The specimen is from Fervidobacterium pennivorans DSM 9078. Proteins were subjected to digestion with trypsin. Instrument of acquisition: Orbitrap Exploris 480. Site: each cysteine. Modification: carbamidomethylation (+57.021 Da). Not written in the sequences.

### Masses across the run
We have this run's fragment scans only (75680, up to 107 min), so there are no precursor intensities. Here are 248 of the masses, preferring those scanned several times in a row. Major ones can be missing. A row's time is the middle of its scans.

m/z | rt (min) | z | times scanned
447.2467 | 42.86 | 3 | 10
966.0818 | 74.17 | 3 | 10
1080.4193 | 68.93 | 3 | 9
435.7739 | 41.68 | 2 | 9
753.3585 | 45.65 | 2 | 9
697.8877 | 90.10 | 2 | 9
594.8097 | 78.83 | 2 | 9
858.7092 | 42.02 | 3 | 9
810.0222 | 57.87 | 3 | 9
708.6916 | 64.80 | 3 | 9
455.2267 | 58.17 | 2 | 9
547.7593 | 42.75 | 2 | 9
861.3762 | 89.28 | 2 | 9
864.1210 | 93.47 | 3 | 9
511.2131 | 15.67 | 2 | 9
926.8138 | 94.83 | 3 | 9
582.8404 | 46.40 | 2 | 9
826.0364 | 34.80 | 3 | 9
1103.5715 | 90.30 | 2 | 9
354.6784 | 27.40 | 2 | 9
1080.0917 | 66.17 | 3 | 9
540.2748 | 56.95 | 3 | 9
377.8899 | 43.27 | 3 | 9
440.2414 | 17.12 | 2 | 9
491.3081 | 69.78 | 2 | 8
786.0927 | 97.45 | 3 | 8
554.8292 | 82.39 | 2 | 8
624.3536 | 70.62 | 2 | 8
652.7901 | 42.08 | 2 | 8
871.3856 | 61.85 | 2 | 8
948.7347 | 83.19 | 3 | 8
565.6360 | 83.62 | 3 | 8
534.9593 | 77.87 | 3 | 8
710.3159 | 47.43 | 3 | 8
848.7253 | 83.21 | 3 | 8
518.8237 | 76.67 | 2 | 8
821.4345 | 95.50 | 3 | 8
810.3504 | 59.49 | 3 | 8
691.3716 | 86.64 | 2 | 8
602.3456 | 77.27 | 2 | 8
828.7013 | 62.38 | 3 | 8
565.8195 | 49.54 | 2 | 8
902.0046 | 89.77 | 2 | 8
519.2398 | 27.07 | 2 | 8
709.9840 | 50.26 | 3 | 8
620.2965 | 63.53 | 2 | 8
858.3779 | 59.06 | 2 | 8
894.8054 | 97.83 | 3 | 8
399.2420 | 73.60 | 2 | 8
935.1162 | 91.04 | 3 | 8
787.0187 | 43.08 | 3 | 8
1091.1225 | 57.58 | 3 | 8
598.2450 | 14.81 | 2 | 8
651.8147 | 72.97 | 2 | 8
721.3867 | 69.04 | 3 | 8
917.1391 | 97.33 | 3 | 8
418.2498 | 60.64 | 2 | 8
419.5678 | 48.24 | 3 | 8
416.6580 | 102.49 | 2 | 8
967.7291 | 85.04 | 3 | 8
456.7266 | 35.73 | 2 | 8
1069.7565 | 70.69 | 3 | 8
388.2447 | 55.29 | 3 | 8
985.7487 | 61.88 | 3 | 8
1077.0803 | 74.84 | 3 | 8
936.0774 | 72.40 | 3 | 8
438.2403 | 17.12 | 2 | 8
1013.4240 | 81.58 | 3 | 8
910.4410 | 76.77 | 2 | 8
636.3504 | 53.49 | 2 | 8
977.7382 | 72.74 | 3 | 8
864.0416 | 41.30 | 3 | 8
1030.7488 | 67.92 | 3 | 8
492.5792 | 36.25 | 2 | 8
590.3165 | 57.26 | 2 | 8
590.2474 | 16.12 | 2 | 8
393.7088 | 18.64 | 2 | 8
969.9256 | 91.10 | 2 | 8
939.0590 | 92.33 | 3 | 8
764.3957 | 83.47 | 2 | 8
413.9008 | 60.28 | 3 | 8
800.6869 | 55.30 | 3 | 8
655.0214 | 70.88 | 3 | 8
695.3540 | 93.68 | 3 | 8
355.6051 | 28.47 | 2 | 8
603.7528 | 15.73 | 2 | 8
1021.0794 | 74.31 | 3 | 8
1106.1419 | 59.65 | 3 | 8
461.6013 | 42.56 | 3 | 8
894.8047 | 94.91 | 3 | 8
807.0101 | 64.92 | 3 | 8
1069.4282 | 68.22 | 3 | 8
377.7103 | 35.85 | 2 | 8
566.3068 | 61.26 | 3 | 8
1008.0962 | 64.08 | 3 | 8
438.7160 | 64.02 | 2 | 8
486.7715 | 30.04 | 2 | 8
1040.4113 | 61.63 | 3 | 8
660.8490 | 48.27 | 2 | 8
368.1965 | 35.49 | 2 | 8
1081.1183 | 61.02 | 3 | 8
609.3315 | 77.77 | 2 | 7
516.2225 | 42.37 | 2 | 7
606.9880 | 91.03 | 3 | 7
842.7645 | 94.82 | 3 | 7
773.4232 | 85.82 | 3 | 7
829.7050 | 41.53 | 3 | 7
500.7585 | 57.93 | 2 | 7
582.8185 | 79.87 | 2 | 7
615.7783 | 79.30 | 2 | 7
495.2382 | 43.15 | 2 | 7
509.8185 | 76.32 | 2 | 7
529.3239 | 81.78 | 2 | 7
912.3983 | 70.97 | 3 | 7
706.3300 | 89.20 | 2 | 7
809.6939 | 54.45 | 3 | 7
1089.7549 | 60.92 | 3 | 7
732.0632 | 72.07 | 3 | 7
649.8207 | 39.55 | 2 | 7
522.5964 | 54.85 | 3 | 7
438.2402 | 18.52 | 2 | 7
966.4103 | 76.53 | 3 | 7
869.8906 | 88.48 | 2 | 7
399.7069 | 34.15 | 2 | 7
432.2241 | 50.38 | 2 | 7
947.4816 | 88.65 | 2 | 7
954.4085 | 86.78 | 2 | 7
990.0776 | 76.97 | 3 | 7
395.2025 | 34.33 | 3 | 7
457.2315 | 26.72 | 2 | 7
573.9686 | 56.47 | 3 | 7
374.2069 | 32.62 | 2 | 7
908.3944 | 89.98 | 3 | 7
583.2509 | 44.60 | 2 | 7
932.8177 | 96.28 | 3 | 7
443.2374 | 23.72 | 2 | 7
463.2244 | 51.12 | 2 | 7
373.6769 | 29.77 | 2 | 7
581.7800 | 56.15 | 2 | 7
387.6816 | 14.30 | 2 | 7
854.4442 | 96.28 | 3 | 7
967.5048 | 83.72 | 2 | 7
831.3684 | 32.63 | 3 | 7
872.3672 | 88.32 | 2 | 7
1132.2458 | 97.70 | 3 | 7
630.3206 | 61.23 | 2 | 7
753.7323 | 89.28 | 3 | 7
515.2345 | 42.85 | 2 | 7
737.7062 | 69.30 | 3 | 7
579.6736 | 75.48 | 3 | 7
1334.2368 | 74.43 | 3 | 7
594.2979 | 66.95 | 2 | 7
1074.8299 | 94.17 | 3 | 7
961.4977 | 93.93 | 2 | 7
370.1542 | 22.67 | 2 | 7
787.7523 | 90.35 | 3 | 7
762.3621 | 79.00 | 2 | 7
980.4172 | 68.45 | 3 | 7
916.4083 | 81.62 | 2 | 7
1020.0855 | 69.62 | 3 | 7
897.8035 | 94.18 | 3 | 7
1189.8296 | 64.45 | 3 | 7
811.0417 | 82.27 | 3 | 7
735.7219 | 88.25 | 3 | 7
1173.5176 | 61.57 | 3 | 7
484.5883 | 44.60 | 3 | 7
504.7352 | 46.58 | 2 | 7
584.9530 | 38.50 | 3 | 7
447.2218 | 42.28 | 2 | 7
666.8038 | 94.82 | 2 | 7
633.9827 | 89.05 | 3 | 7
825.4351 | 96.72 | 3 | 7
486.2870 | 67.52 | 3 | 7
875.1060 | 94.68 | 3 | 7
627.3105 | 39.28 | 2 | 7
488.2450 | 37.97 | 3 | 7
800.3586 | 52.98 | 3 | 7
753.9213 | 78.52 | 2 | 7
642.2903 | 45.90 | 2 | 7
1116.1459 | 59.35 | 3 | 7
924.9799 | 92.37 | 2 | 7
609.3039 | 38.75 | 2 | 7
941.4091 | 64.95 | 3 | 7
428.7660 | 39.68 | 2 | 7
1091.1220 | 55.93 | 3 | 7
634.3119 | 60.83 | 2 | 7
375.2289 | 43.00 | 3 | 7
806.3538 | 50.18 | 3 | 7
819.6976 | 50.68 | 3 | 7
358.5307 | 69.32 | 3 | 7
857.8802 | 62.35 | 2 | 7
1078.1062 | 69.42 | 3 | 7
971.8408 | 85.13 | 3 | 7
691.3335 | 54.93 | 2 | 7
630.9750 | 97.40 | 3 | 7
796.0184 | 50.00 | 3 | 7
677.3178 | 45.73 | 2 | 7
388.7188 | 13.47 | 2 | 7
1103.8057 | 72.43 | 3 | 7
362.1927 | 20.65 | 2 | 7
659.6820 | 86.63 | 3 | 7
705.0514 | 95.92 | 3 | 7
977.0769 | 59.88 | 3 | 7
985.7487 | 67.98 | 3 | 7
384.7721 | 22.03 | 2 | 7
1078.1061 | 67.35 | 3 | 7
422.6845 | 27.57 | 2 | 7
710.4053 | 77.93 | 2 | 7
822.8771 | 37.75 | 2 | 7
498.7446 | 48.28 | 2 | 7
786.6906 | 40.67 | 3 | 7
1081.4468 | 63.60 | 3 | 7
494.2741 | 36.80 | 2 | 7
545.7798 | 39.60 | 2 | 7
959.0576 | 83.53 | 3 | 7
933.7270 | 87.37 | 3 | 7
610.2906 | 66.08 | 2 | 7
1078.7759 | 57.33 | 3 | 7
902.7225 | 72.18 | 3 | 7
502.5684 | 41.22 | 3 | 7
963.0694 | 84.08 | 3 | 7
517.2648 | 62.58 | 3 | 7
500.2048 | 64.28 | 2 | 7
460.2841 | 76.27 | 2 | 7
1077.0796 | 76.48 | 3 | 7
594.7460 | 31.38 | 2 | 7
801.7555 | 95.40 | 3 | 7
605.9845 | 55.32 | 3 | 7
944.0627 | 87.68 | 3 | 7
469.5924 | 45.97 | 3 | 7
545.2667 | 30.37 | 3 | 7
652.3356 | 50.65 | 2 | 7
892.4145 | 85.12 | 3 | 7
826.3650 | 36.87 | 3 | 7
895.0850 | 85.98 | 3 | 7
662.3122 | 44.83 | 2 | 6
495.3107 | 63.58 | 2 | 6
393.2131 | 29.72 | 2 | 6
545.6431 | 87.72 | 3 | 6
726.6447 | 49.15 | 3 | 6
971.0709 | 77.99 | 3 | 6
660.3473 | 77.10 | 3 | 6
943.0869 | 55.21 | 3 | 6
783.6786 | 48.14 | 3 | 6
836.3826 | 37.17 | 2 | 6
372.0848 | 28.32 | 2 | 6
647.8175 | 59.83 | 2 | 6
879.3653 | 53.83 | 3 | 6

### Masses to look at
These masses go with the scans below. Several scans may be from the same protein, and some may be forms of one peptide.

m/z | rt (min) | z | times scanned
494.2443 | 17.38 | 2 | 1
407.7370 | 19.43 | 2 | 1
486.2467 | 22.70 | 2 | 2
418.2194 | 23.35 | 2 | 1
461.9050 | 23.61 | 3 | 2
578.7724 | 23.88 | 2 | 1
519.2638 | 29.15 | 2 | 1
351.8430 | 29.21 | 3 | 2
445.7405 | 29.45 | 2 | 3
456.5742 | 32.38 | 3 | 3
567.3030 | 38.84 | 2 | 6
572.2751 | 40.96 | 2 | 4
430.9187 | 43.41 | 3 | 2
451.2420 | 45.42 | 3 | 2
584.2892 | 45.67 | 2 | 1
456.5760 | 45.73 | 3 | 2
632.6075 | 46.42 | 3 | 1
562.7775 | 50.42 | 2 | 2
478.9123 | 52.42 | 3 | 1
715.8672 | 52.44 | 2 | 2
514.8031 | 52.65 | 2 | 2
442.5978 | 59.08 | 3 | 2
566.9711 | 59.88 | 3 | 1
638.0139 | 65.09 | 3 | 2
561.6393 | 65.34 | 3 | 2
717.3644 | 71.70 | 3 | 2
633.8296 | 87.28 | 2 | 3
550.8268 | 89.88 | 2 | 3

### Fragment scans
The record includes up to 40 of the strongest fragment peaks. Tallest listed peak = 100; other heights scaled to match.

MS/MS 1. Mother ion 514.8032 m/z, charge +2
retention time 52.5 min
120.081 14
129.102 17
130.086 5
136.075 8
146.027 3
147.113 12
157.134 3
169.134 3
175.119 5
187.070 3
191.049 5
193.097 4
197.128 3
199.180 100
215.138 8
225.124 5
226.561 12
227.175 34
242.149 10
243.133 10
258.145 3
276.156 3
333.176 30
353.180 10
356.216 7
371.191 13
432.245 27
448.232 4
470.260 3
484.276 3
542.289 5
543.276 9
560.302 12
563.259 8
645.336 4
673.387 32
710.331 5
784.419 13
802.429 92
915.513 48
Matches:
- ILELQVGEK	high
From: TIGR00266 family protein (Ferpe_1439, H9UDB7)
Ion assignments:
199.180 a2
802.429 y7
915.513 y8
227.175 b2
673.387 y6
333.176 y3
432.245 y4
129.102 y1-H2O
784.419 y7-H2O
371.191 internal ELQ
560.302 y5
147.113 y1
353.180 internal ELQ-H2O
243.133 internal LE
242.149 internal LQ
543.276 y5-NH3
215.138 internal LE-CO
356.216 b3
130.086 y1-NH3
225.124 internal LE-H2O
542.289 y5-H2O
484.276 internal LELQ
258.145 y2-H2O
470.260 internal ELQV
276.156 y2
187.070 internal GE

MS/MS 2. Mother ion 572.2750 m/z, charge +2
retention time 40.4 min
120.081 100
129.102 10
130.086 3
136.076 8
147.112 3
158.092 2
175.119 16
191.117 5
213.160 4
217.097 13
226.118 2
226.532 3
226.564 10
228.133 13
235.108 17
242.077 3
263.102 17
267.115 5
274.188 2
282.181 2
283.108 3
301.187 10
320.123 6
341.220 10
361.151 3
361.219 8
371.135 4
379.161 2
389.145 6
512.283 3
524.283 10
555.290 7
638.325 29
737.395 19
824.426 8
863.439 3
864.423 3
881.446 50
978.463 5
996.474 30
Matches:
- FDGSVNYSVR	high
From: TIGR00266 family protein (Ferpe_1439, H9UDB7)
Ion assignments:
120.081 F immonium
881.446 y8
996.474 y9
638.325 y5
737.395 y6
235.108 a2
263.102 b2
175.119 y1
524.283 y4
136.076 Y immonium
824.426 y7
361.219 y3
320.123 b3
389.145 b4-H2O
978.463 y9-H2O
864.423 y8-NH3
863.439 y8-H2O
158.092 y1-NH3
274.188 y2

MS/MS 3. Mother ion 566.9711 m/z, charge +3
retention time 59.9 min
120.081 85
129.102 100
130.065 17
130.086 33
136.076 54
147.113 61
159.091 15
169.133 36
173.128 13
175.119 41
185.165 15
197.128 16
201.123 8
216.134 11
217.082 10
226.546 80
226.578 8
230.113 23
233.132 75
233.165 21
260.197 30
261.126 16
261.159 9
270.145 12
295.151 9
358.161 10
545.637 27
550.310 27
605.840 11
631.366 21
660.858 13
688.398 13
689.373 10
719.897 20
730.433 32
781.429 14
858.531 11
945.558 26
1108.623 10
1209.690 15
Matches:
- M(+15.99)LTQTYSKVEEILK	high
From: NADH-quinone oxidoreductase, E subunit (Ferpe_0860, H9UBT1)
Ion assignments:
129.102 y1-H2O
233.132 a2
147.113 y1
136.076 Y immonium
130.086 y1-NH3
730.433 y6
260.197 y2
545.637 precursor-CH4SO 3+
945.558 y8
631.366 y5
719.897 y12 2+
197.128 b2-CH4SO
261.126 b2
660.858 y11-NH3 2+
858.531 y7
1108.623 y9
358.161 internal VEE

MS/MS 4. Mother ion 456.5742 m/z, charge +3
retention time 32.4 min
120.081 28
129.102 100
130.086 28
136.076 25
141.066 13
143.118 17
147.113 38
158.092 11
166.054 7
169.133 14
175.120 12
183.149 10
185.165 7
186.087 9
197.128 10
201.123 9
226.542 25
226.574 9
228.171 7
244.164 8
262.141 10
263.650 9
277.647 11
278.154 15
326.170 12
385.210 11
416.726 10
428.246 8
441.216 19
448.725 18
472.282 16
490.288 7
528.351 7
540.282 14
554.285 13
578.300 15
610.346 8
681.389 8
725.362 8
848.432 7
Matches:
- VKVEPGAM(+15.99)VYMK	high
From: TIGR00266 family protein (Ferpe_1439, H9UDB7)
Ion assignments:
129.102 y1-H2O
147.113 y1
130.086 y1-NH3
136.076 Y immonium
441.216 y3
278.154 y2
540.282 y4
326.170 internal VEP
681.389 b7
610.346 b6
848.432 y8-CH4SO
228.171 b2

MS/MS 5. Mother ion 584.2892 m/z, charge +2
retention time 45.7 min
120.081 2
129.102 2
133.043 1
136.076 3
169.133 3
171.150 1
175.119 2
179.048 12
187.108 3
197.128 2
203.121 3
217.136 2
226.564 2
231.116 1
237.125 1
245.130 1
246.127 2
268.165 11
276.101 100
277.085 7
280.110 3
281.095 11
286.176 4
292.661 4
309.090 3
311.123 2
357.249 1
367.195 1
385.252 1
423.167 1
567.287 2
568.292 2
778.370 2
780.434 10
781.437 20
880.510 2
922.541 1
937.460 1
Matches:
- MVINDEVYGK	very low
From: NADH-quinone oxidoreductase, E subunit (Ferpe_0860, H9UBT1), if the peptide is right
Ion assignments:
203.121 a2
136.076 Y immonium
187.108 y2-NH3
129.102 y1-H2O
231.116 b2
367.195 y3
937.460 y8

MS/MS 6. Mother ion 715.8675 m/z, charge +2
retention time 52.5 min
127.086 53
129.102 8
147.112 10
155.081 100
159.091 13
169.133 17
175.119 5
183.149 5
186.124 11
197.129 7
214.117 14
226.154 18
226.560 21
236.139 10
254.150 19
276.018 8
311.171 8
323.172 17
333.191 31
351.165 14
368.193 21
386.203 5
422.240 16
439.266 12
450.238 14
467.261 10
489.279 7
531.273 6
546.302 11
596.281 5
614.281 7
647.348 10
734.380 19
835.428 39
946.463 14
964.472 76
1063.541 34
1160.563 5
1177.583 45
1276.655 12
Matches:
- GPVNVETSTGGVWK	high
From: TIGR00266 family protein (Ferpe_1439, H9UDB7)
Ion assignments:
155.081 b2
964.472 y9
127.086 a2
1177.583 y11
835.428 y8
1063.541 y10
333.191 y2
368.193 b4
734.380 y7
254.150 b3
226.154 a3
169.133 internal PV-CO
450.238 b5-NH3
351.165 b4-NH3
946.463 y9-H2O
214.117 internal VN
159.091 W immonium
1276.655 y12
439.266 a5
186.124 internal VN-CO
546.302 y5
147.112 y1
647.348 y6
467.261 b5
236.139 b3-H2O
129.102 y1-H2O
311.171 internal PVN
489.279 y4
197.129 internal PV
1160.563 y11-NH3

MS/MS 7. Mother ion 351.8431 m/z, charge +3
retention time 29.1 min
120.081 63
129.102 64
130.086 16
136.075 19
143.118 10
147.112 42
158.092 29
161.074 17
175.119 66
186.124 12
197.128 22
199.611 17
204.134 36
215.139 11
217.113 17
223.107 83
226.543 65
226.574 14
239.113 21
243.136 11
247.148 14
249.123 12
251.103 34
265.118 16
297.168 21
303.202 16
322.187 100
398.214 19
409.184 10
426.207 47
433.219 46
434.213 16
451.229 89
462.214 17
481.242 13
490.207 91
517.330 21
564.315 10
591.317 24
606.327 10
Matches:
- M(+15.99)RGEIEFR	high
From: TIGR00266 family protein (Ferpe_1439, H9UDB7)
Ion assignments:
322.187 y2
490.207 b4
451.229 y3
175.119 y1
120.081 F immonium
426.207 b4-CH4SO
433.219 y3-H2O
158.092 y1-NH3
297.168 b3-CH4SO
217.113 y3-H2O 2+
462.214 a4
564.315 y4

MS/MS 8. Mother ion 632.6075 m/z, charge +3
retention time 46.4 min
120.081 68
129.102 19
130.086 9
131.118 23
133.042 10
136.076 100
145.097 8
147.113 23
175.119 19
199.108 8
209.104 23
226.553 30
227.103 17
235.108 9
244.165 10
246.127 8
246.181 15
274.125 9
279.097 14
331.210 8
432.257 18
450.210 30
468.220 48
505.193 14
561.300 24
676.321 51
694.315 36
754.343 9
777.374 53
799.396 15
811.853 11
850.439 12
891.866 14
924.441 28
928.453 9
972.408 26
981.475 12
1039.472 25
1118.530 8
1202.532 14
Matches:
- ICDGTACHMEGSMSLVK	fairly high
From: NADH-quinone oxidoreductase, E subunit (Ferpe_0860, H9UBT1)
Ion assignments:
147.113 y1
129.102 y1-H2O
246.181 y2
891.866 y16 2+
981.475 y9
850.439 y8
811.853 y15 2+
133.042 C(cam) immonium
130.086 y1-NH3
754.343 y14 2+
274.125 b2
246.127 a2
1118.530 y10

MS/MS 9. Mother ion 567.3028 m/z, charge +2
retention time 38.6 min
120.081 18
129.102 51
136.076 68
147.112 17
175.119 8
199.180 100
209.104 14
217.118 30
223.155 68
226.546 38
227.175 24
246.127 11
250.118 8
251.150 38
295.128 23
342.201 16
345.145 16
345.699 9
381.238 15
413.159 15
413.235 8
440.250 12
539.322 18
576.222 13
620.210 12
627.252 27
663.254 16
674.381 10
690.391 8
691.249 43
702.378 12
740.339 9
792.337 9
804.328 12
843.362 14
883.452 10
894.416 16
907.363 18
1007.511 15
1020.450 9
Matches:
- HIPKDVVYY	very low
From: NADH-quinone oxidoreductase, E subunit (Ferpe_0860, H9UBT1), if the peptide is right
Ion assignments:
136.076 Y immonium
223.155 a2
251.150 b2
345.145 y2
440.250 internal PKDV
702.378 internal PKDVVY
883.452 y7
345.699 b6 2+
690.391 b6

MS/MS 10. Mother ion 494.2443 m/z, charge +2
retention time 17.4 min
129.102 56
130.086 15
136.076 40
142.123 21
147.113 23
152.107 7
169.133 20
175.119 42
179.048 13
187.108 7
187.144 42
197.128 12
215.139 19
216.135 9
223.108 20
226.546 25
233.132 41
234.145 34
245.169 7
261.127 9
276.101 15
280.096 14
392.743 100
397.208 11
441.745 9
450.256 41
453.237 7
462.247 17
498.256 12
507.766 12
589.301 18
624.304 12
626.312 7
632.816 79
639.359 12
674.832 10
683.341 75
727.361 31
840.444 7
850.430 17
Against scan 3, the neutral mass is about 711.42 Da lighter. The peaks in common include scan 3's b2 and y1. Shifted by that mass: that scan's y8 to 234.145 (y2 here), y9 to 397.208 (y3 here).
Matches:
- M(+15.99)LTQTYSK	high
From: NADH-quinone oxidoreductase, E subunit (Ferpe_0860, H9UBT1)
Ion assignments:
129.102 y1-H2O
233.132 a2
136.076 Y immonium
234.145 y2
727.361 y6
147.113 y1
462.247 precursor-CH4SO 2+
130.086 y1-NH3
498.256 y4
197.128 b2-CH4SO
397.208 y3
261.127 b2
216.135 y2-H2O
840.444 y7
626.312 y5

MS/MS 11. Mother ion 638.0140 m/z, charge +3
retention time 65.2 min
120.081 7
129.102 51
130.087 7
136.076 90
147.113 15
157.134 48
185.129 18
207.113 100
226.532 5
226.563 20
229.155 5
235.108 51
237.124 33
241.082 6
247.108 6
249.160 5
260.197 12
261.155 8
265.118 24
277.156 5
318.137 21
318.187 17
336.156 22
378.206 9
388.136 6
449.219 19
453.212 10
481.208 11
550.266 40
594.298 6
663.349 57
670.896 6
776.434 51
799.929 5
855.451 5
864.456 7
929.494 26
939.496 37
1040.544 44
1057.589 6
Matches:
- AIEEEIGIKPGEVTADLK	fairly high
From: NADH-quinone oxidoreductase, E subunit (Ferpe_0860, H9UBT1)
Ion assignments:
129.102 y1-H2O
157.134 a2
929.494 y9
185.129 b2
147.113 y1
260.197 y2
130.087 y1-NH3
864.456 y16 2+
1057.589 y10
670.896 y13 2+
388.136 internal EEE
855.451 b8
799.929 y15 2+
Another precursor seems to contribute: AYTYILTMGNK/2 at m/z 637.83, with b2 235.108, y2 261.155, b3 336.156, y4 449.219, y5 550.266, y6 663.349, y7 776.434, y8 939.496, y9 1040.544

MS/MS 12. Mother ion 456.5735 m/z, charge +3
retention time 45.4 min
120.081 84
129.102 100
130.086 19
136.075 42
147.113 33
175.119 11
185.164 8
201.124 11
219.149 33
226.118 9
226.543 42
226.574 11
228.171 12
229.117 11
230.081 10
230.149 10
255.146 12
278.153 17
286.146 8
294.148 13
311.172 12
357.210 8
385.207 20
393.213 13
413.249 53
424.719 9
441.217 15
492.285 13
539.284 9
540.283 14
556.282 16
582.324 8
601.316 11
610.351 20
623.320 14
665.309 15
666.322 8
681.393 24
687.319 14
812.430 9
The same precursor as scan 4, but 13 min later. Recurring here: that scan's b2, b6, b7, y1, y2, y3 and y4.
Matches:
- VKVEPGAM(+15.99)VYMK	fairly high
- VKVEPGAMVYM(+15.99)K	very low
The site of the modification is ambiguous.
From: TIGR00266 family protein (Ferpe_1439, H9UDB7)
Ion assignments (best match):
129.102 y1-H2O
136.075 Y immonium
147.113 y1
681.393 b7
610.351 b6
130.086 y1-NH3
278.153 y2
441.217 y3
540.283 y4
623.320 y5-CH4SO
687.319 y5
228.171 b2
226.118 internal PGA
357.210 internal KVE

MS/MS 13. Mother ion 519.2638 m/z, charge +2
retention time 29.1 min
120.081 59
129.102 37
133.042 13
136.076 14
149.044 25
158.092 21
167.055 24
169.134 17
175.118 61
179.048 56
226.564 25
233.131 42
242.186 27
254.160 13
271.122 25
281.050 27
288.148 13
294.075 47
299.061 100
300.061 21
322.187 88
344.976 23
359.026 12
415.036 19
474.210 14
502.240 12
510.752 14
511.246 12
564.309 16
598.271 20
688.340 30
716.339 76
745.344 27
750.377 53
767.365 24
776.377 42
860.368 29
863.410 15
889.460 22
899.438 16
Against scan 7, this peptide measures about 15.99 Da lighter. Shared peaks include that scan's y1, y2 and y4. Shifted by that mass: scan 7's b4 to 474.210.
Matches:
- MRGEIEFR	high
From: TIGR00266 family protein (Ferpe_1439, H9UDB7)
Ion assignments:
322.187 y2
716.339 b6
175.118 y1
120.081 F immonium
750.377 y6
688.340 a6
271.122 b2-NH3
158.092 y1-NH3
564.309 y4
863.410 b7
474.210 b4
510.752 precursor-NH3 2+
288.148 b2

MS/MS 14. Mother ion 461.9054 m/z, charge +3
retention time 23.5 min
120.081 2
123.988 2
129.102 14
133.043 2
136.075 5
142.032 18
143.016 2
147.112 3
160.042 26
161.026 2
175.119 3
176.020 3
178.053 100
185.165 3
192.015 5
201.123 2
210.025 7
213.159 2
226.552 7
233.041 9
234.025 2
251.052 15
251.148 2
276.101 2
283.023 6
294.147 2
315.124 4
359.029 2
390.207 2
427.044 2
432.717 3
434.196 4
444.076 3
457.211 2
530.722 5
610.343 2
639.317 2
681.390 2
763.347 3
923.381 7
Against scan 4, this peptide measures about 15.99 Da heavier. Shared peaks include that scan's b7 and y1. Shifted by that mass: scan 4's y2 to 294.147, y3 to 457.211.
Matches:
- VKVEPGAM(+15.99)VYM(+15.99)K	fairly high
From: TIGR00266 family protein (Ferpe_1439, H9UDB7)
Ion assignments:
129.102 y1-H2O
136.075 Y immonium
147.112 y1
294.147 y2
457.211 y3
681.390 b7
639.317 y5-CH4SO

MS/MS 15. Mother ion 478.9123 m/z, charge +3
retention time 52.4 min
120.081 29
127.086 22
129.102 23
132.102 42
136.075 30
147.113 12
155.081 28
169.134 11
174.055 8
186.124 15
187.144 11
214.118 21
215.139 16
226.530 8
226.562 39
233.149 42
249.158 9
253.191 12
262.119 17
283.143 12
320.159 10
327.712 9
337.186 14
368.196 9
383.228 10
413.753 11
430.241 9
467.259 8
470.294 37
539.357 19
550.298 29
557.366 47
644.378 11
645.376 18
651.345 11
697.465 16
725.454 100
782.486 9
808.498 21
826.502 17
Compared with scan 6, this peptide measures about 3.99 Da heavier. Shared peaks include scan 6's b2, b4, b5 and y1. Shifted by that mass: that scan's y2 to 337.186, y5 to 550.298, y6 to 651.345.
Matches:
- GPVNVETSTGGVW(+3.99)K	fairly high
From: TIGR00266 family protein (Ferpe_1439, H9UDB7)
Ion assignments:
550.298 y5
155.081 b2
129.102 y1-H2O
127.086 a2
337.186 y2
147.113 y1
651.345 y6
320.159 y2-NH3
368.196 b4
467.259 b5

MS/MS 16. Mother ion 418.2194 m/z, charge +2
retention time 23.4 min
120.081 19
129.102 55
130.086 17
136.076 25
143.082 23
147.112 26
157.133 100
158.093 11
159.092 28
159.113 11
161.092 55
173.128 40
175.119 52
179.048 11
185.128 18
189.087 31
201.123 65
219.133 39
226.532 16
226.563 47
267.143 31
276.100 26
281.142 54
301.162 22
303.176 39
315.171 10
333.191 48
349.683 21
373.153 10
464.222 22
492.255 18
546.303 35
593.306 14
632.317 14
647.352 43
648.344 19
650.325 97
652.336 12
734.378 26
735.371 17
Relative to scan 6, the neutral mass is about 595.30 Da lighter. The peaks in common include scan 6's y1, y2, y5, y6 and y7.
Matches:
- TSTGGVWK	high
From: TIGR00266 family protein (Ferpe_1439, H9UDB7)
Ion assignments:
129.102 y1-H2O
161.092 a2
333.191 y2
647.352 y6
546.303 y5
189.087 b2
159.092 W immonium
734.378 y7
147.112 y1
130.086 y1-NH3
315.171 y6-H2O 2+

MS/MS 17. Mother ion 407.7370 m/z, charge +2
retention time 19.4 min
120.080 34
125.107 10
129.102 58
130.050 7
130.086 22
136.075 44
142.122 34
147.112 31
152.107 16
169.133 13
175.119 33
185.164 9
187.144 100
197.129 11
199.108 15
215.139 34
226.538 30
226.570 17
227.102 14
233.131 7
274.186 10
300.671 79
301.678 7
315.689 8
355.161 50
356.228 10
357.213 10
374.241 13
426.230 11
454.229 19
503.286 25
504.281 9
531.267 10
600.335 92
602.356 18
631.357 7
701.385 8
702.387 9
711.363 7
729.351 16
Matches:
- LTPEQVK	high
From: NADH-quinone oxidoreductase, E subunit (Ferpe_0860, H9UBT1)
Ion assignments:
187.144 a2
600.335 y5
300.671 y5 2+
129.102 y1-H2O
355.161 internal PEQ
215.139 b2
147.112 y1
503.286 y4
130.086 y1-NH3
454.229 internal PEQV
199.108 internal TP
227.102 internal PE
374.241 y3
197.129 b2-H2O
357.213 y3-NH3
356.228 y3-H2O
701.385 y6

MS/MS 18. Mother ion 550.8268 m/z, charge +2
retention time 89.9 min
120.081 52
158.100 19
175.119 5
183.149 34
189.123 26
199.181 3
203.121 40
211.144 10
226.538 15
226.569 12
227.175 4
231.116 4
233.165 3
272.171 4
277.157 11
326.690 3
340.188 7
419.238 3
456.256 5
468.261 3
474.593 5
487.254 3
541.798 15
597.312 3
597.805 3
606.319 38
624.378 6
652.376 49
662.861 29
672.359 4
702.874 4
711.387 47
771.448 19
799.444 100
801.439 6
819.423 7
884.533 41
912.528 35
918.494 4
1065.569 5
Matches: no reliable match

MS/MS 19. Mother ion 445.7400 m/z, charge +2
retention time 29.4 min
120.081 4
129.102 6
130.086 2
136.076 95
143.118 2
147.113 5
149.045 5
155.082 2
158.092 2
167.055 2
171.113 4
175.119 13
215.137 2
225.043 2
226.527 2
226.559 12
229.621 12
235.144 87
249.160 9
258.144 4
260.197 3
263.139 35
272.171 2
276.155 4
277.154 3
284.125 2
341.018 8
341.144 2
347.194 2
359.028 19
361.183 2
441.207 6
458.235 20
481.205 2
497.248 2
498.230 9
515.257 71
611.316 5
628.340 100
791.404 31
Matches:
- VYLGPGER	high
From: TIGR00266 family protein (Ferpe_1439, H9UDB7)
Ion assignments:
628.340 y6
136.076 Y immonium
235.144 a2
515.257 y5
263.139 b2
791.404 y7
458.235 y4
175.119 y1
229.621 y4 2+
249.160 internal YL-CO
498.230 y5-NH3
441.207 y4-NH3
611.316 y6-NH3
171.113 internal LG
277.154 internal YL
497.248 y5-H2O
143.118 internal LG-CO
155.082 internal GP
341.144 internal GPGE
158.092 y1-NH3
284.125 internal PGE
361.183 y3

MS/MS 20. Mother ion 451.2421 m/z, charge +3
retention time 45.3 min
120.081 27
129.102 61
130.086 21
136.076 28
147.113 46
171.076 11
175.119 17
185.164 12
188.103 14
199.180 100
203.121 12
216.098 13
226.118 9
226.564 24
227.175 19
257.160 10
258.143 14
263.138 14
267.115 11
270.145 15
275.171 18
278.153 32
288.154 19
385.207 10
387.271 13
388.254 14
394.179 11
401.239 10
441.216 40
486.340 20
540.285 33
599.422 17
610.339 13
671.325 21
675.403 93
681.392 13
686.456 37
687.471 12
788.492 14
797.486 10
Against scan 12, the neutral mass is about 15.99 Da lighter. Shared peaks include scan 12's b7, y1, y2, y3 and y4. Moved by the same mass: scan 12's y5 to 671.325.
Matches:
- VKVEPGAMVYMK	fairly high
From: TIGR00266 family protein (Ferpe_1439, H9UDB7)
Ion assignments:
129.102 y1-H2O
147.113 y1
441.216 y3
540.285 y4
278.153 y2
136.076 Y immonium
671.325 y5
130.086 y1-NH3
681.392 b7
394.179 internal MVY
226.118 internal PGA
Another precursor seems to contribute: NTSLVLVR/2 at m/z 451.28, with y1 175.119, b2 216.098, y3 387.271, y4 486.340, y5 599.422, y6 686.456

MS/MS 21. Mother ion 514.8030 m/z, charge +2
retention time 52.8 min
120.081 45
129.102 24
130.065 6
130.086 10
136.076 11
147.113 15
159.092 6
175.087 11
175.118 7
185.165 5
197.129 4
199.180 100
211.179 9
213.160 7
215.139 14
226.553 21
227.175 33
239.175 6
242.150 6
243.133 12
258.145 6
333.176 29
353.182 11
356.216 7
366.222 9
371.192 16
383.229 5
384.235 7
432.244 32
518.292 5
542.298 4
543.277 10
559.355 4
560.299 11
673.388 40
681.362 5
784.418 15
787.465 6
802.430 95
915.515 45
The same precursor as scan 1 and at about the same time. Recurring here: scan 1's b3, y1, y3, y4, y5, y6, y7 and y8.
Matches:
- ILELQVGEK	high
From: TIGR00266 family protein (Ferpe_1439, H9UDB7)
Ion assignments:
199.180 a2
802.430 y7
915.515 y8
673.388 y6
227.175 b2
432.244 y4
333.176 y3
129.102 y1-H2O
371.192 internal ELQ
784.418 y7-H2O
147.113 y1
215.139 internal LE-CO
243.133 internal LE
560.299 y5
353.182 internal ELQ-H2O
543.277 y5-NH3
130.086 y1-NH3
356.216 b3
242.150 internal LQ
258.145 y2-H2O
542.298 y5-H2O

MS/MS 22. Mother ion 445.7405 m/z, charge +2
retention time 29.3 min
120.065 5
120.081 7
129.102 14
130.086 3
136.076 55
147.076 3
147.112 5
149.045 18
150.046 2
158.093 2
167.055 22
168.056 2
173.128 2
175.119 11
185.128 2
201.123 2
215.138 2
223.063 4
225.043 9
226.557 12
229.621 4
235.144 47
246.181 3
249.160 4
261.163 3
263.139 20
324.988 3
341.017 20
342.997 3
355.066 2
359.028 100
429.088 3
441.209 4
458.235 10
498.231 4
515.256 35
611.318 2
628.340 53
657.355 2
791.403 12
The same precursor as scan 19 and at about the same time. The peaks in common include that scan's b2, y1, y4, y4 2+, y5, y6 and y7.
Matches:
- VYLGPGER	high
From: TIGR00266 family protein (Ferpe_1439, H9UDB7)
Ion assignments:
136.076 Y immonium
628.340 y6
235.144 a2
515.256 y5
263.139 b2
791.403 y7
175.119 y1
458.235 y4
229.621 y4 2+
441.209 y4-NH3
498.231 y5-NH3
611.318 y6-NH3
158.093 y1-NH3

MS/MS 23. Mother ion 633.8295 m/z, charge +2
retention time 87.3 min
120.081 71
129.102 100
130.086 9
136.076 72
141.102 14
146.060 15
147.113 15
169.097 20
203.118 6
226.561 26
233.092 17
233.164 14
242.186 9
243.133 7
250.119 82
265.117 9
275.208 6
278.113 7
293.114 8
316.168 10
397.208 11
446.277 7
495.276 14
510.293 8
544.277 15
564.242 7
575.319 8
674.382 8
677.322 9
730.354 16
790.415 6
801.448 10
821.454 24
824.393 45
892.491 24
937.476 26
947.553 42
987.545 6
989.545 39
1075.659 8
Matches:
- NYPAFVEWIK	high
From: TIGR00266 family protein (Ferpe_1439, H9UDB7)
Ion assignments:
129.102 y1-H2O
250.119 a2
136.076 Y immonium
120.081 F immonium
989.545 y8
821.454 y6
892.491 y7
169.097 internal PA
730.354 internal PAFVEW
544.277 internal PAFVE
147.113 y1
495.276 y8 2+
141.102 internal PA-CO
316.168 internal PAF
242.186 y2-H2O
130.086 y1-NH3
575.319 y4
674.382 y5
446.277 y3
278.113 b2

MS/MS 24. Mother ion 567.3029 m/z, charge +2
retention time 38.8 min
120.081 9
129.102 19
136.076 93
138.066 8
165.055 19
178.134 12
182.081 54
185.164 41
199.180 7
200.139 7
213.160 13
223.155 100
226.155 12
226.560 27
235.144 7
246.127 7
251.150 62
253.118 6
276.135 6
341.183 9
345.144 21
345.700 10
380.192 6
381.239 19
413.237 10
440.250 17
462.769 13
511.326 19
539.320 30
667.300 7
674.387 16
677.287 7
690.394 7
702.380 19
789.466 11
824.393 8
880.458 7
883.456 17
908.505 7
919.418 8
Matches:
- HIPKDVVYY	fairly high
From: NADH-quinone oxidoreductase, E subunit (Ferpe_0860, H9UBT1)
Ion assignments:
223.155 a2
136.076 Y immonium
251.150 b2
182.081 y1
539.320 internal PKDVV
345.144 y2
702.380 internal PKDVVY
440.250 internal PKDV
883.456 y7
226.155 internal PK
789.466 b7
345.700 b6 2+
341.183 internal PKD
690.394 b6

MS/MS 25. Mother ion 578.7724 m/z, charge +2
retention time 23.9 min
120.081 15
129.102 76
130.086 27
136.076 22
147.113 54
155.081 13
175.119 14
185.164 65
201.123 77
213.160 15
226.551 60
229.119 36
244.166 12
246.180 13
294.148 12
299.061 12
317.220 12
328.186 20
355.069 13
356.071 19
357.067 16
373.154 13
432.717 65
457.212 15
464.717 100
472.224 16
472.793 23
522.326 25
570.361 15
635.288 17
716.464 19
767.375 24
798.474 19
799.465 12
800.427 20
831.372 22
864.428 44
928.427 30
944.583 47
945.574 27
Relative to scan 14, the neutral mass is about 227.16 Da lighter. Shared peaks include scan 14's y1, y2 and y3.
Matches:
- VEPGAM(+15.99)VYM(+15.99)K	high
From: TIGR00266 family protein (Ferpe_1439, H9UDB7)
Ion assignments:
464.717 y8 2+
201.123 a2
129.102 y1-H2O
432.717 y8-CH4SO 2+
147.113 y1
864.428 y8-CH4SO
229.119 b2
928.427 y8
130.086 y1-NH3
767.375 y7-CH4SO
136.076 Y immonium
831.372 y7
635.288 internal PGAM(+15.99)VY
472.224 internal PGAM(+15.99)V
457.212 y3
373.154 internal PGAM(+15.99)
294.148 y2

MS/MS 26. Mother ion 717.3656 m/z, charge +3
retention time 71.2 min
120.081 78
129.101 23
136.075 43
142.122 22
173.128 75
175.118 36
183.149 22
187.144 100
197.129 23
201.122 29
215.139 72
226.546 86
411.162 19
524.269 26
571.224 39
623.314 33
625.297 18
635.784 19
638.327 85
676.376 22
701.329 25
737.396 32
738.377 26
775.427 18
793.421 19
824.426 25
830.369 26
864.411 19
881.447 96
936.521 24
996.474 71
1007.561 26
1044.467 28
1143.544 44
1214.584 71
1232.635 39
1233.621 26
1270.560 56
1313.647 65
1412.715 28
Relative to scan 2, the neutral mass is about 1006.54 Da heavier. Shared peaks include that scan's y1, y5, y6, y7, y8 and y9.
Matches:
- ITIDTGHVVAFDGSVNYSVR	high
From: TIGR00266 family protein (Ferpe_1439, H9UDB7)
Ion assignments:
187.144 a2
881.447 y8
638.327 y5
120.081 F immonium
215.139 b2
996.474 y9
1214.584 y11
1313.647 y12
1143.544 y10
136.075 Y immonium
175.118 y1
737.396 y6
1412.715 y13
738.377 b7
1007.561 b10
824.426 y7
936.521 b9
197.129 b2-H2O
411.162 internal DTGH

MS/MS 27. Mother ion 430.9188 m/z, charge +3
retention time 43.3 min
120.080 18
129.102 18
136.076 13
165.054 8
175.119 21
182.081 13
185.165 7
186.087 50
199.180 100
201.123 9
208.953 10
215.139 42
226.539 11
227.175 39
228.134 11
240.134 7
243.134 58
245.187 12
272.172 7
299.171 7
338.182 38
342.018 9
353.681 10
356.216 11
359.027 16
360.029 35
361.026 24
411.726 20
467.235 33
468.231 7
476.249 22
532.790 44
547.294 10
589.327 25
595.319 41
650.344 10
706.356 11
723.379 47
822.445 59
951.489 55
Matches:
- ILLEVQKEYR	high
From: NADH-quinone oxidoreductase, E subunit (Ferpe_0860, H9UBT1)
Ion assignments:
199.180 a2
822.445 y6
243.134 internal LE
951.489 y7
723.379 y5
532.790 y8 2+
215.139 internal LE-CO
595.319 y4
227.175 b2
338.182 y2
589.327 y9 2+
476.249 y7 2+
175.119 y1
411.726 y6 2+
136.076 Y immonium
356.216 internal LLE
228.134 internal VQ
706.356 y5-NH3
353.681 y5-NH3 2+

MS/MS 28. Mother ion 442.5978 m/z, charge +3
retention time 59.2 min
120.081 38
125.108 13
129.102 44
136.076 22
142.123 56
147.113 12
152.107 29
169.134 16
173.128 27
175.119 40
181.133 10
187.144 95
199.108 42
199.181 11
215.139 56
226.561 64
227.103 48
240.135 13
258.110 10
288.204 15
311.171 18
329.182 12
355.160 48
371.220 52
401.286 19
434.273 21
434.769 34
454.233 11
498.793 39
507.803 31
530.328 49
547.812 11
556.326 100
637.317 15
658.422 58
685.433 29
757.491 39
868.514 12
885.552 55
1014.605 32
Against scan 17, the neutral mass is about 511.31 Da heavier. The peaks in common include that scan's b2. Shifted by that mass, divided by the ion's charge: scan 17's y1 to 658.422 (y5 here), y3 to 885.552 (y7 here), y4 to 1014.605 (y8 here), y5 2+ to 556.326 (y9 2+ here).
Matches:
- LTPEQVKEILR	high
From: NADH-quinone oxidoreductase, E subunit (Ferpe_0860, H9UBT1)
Ion assignments:
556.326 y9 2+
187.144 a2
658.422 y5
215.139 b2
885.552 y7
371.220 y9 3+
530.328 y4
227.103 internal PE
355.160 internal PEQ
199.108 internal TP
175.119 y1
757.491 y6
498.793 y8-H2O 2+
434.769 y7-NH3 2+
1014.605 y8
507.803 y8 2+
434.273 y7-H2O 2+
401.286 y3
288.204 y2
868.514 y7-NH3
454.233 internal PEQV
547.812 y9-NH3 2+
258.110 internal EQ

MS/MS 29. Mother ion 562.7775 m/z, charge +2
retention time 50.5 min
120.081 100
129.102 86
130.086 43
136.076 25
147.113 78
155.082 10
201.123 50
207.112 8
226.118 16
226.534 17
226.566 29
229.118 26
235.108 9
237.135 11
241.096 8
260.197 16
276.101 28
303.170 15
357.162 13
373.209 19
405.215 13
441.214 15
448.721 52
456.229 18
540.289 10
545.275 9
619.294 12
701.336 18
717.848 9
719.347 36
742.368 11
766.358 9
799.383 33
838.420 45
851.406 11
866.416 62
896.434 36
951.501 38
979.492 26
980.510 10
Against scan 25, this peptide measures about 31.99 Da lighter. Shared peaks include that scan's b2 and y1. Moved by the same mass, divided by the ion's charge: scan 25's y7 to 799.383, y8 to 896.434, y8 2+ to 448.721.
Matches:
- VEPGAMVYMK	high
From: TIGR00266 family protein (Ferpe_1439, H9UDB7)
Ion assignments:
129.102 y1-H2O
147.113 y1
448.721 y8 2+
201.123 a2
130.086 y1-NH3
896.434 y8
799.383 y7
229.118 b2
136.076 Y immonium
456.229 internal PGAMV
226.118 internal PGA
441.214 y3
619.294 internal PGAMVY
742.368 y6
540.289 y4

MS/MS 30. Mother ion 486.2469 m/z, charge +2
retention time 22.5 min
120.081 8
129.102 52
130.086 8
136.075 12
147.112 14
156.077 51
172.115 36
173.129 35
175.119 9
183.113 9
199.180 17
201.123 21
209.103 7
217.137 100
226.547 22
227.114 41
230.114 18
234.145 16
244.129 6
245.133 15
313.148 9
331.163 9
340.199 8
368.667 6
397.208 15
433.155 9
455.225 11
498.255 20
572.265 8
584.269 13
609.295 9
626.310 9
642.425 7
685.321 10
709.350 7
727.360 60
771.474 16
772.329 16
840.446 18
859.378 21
Relative to scan 10, the neutral mass is about 15.99 Da lighter. Recurring here: scan 10's y1, y2, y3, y4, y5, y6 and y7. Moved by the same mass: scan 10's b2 to 245.133.
Matches:
- MLTQTYSK	high
From: NADH-quinone oxidoreductase, E subunit (Ferpe_0860, H9UBT1)
Ion assignments:
217.137 a2
727.360 y6
129.102 y1-H2O
498.255 y4
840.446 y7
234.145 y2
245.133 b2
397.208 y3
147.112 y1
136.075 Y immonium
331.163 internal TQT
626.310 y5
313.148 internal TQT-H2O
130.086 y1-NH3
709.350 y6-H2O

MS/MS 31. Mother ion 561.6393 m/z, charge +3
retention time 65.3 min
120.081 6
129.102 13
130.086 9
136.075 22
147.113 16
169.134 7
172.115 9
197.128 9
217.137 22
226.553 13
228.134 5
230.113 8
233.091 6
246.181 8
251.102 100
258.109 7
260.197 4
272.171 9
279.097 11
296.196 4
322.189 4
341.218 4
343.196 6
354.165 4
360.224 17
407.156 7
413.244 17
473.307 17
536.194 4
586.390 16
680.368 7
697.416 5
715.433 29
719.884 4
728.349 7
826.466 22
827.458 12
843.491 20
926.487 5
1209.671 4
Relative to scan 3, the neutral mass is about 16.00 Da lighter. Shared peaks include scan 3's y1, y2 and y12 2+.
Matches:
- MLTQTYSKVEEILK	fairly high
From: NADH-quinone oxidoreductase, E subunit (Ferpe_0860, H9UBT1)
Ion assignments:
136.075 Y immonium
217.137 a2
147.113 y1
129.102 y1-H2O
130.086 y1-NH3
260.197 y2
719.884 y12 2+
1209.671 y10

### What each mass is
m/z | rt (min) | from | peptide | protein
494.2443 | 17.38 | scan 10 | M(+15.99)LTQTYSK | NADH-quinone oxidoreductase, E subunit (H9UBT1)
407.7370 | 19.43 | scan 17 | LTPEQVK | NADH-quinone oxidoreductase, E subunit (H9UBT1)
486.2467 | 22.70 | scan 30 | MLTQTYSK | NADH-quinone oxidoreductase, E subunit (H9UBT1)
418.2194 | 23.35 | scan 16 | TSTGGVWK | TIGR00266 family protein (H9UDB7)
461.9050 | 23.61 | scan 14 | VKVEPGAM(+15.99)VYM(+15.99)K | TIGR00266 family protein (H9UDB7)
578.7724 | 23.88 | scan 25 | VEPGAM(+15.99)VYM(+15.99)K | TIGR00266 family protein (H9UDB7)
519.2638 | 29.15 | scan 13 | MRGEIEFR | TIGR00266 family protein (H9UDB7)
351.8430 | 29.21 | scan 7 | M(+15.99)RGEIEFR | TIGR00266 family protein (H9UDB7)
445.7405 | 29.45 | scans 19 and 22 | VYLGPGER | TIGR00266 family protein (H9UDB7)
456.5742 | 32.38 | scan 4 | VKVEPGAM(+15.99)VYMK | TIGR00266 family protein (H9UDB7)
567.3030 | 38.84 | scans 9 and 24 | HIPKDVVYY | NADH-quinone oxidoreductase, E subunit (H9UBT1)
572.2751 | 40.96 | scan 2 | FDGSVNYSVR | TIGR00266 family protein (H9UDB7)
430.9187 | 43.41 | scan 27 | ILLEVQKEYR | NADH-quinone oxidoreductase, E subunit (H9UBT1)
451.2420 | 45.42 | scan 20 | VKVEPGAMVYMK | TIGR00266 family protein (H9UDB7)
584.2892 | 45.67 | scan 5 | MVINDEVYGK (only a guess) | NADH-quinone oxidoreductase, E subunit (H9UBT1), if the peptide is right
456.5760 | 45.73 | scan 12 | VKVEPGAM(+15.99)VYMK (site uncertain) | TIGR00266 family protein (H9UDB7)
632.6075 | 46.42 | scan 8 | ICDGTACHMEGSMSLVK | NADH-quinone oxidoreductase, E subunit (H9UBT1)
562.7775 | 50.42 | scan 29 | VEPGAMVYMK | TIGR00266 family protein (H9UDB7)
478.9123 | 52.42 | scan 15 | GPVNVETSTGGVW(+3.99)K | TIGR00266 family protein (H9UDB7)
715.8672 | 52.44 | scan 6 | GPVNVETSTGGVWK | TIGR00266 family protein (H9UDB7)
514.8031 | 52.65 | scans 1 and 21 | ILELQVGEK | TIGR00266 family protein (H9UDB7)
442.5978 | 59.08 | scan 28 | LTPEQVKEILR | NADH-quinone oxidoreductase, E subunit (H9UBT1)
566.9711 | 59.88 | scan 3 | M(+15.99)LTQTYSKVEEILK | NADH-quinone oxidoreductase, E subunit (H9UBT1)
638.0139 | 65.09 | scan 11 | AIEEEIGIKPGEVTADLK | NADH-quinone oxidoreductase, E subunit (H9UBT1)
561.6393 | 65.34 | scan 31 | MLTQTYSKVEEILK | NADH-quinone oxidoreductase, E subunit (H9UBT1)
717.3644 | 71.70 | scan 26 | ITIDTGHVVAFDGSVNYSVR | TIGR00266 family protein (H9UDB7)
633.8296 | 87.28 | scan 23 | NYPAFVEWIK | TIGR00266 family protein (H9UDB7)
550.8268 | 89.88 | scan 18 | unassigned | -

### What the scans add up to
- Scans 1, 2, 4, 6, 7, 12, 13, 14, 15, 16, 19, 20, 21, 22, 23, 25, 26 and 29: 10 peptides of TIGR00266 family protein (Ferpe_1439, H9UDB7). These scans cover residues 1-8, 16-49, 146-174 and 205-214 of its 224 residues.
- Scans 3, 8, 10, 11, 17, 24, 27, 28, 30 and 31: 8 peptides of NADH-quinone oxidoreductase, E subunit (Ferpe_0860, H9UBT1). These scans cover residues 1-14, 26-44, 78-112 and 140-150 of its 160 residues. Scans 5 and 9 may belong here too.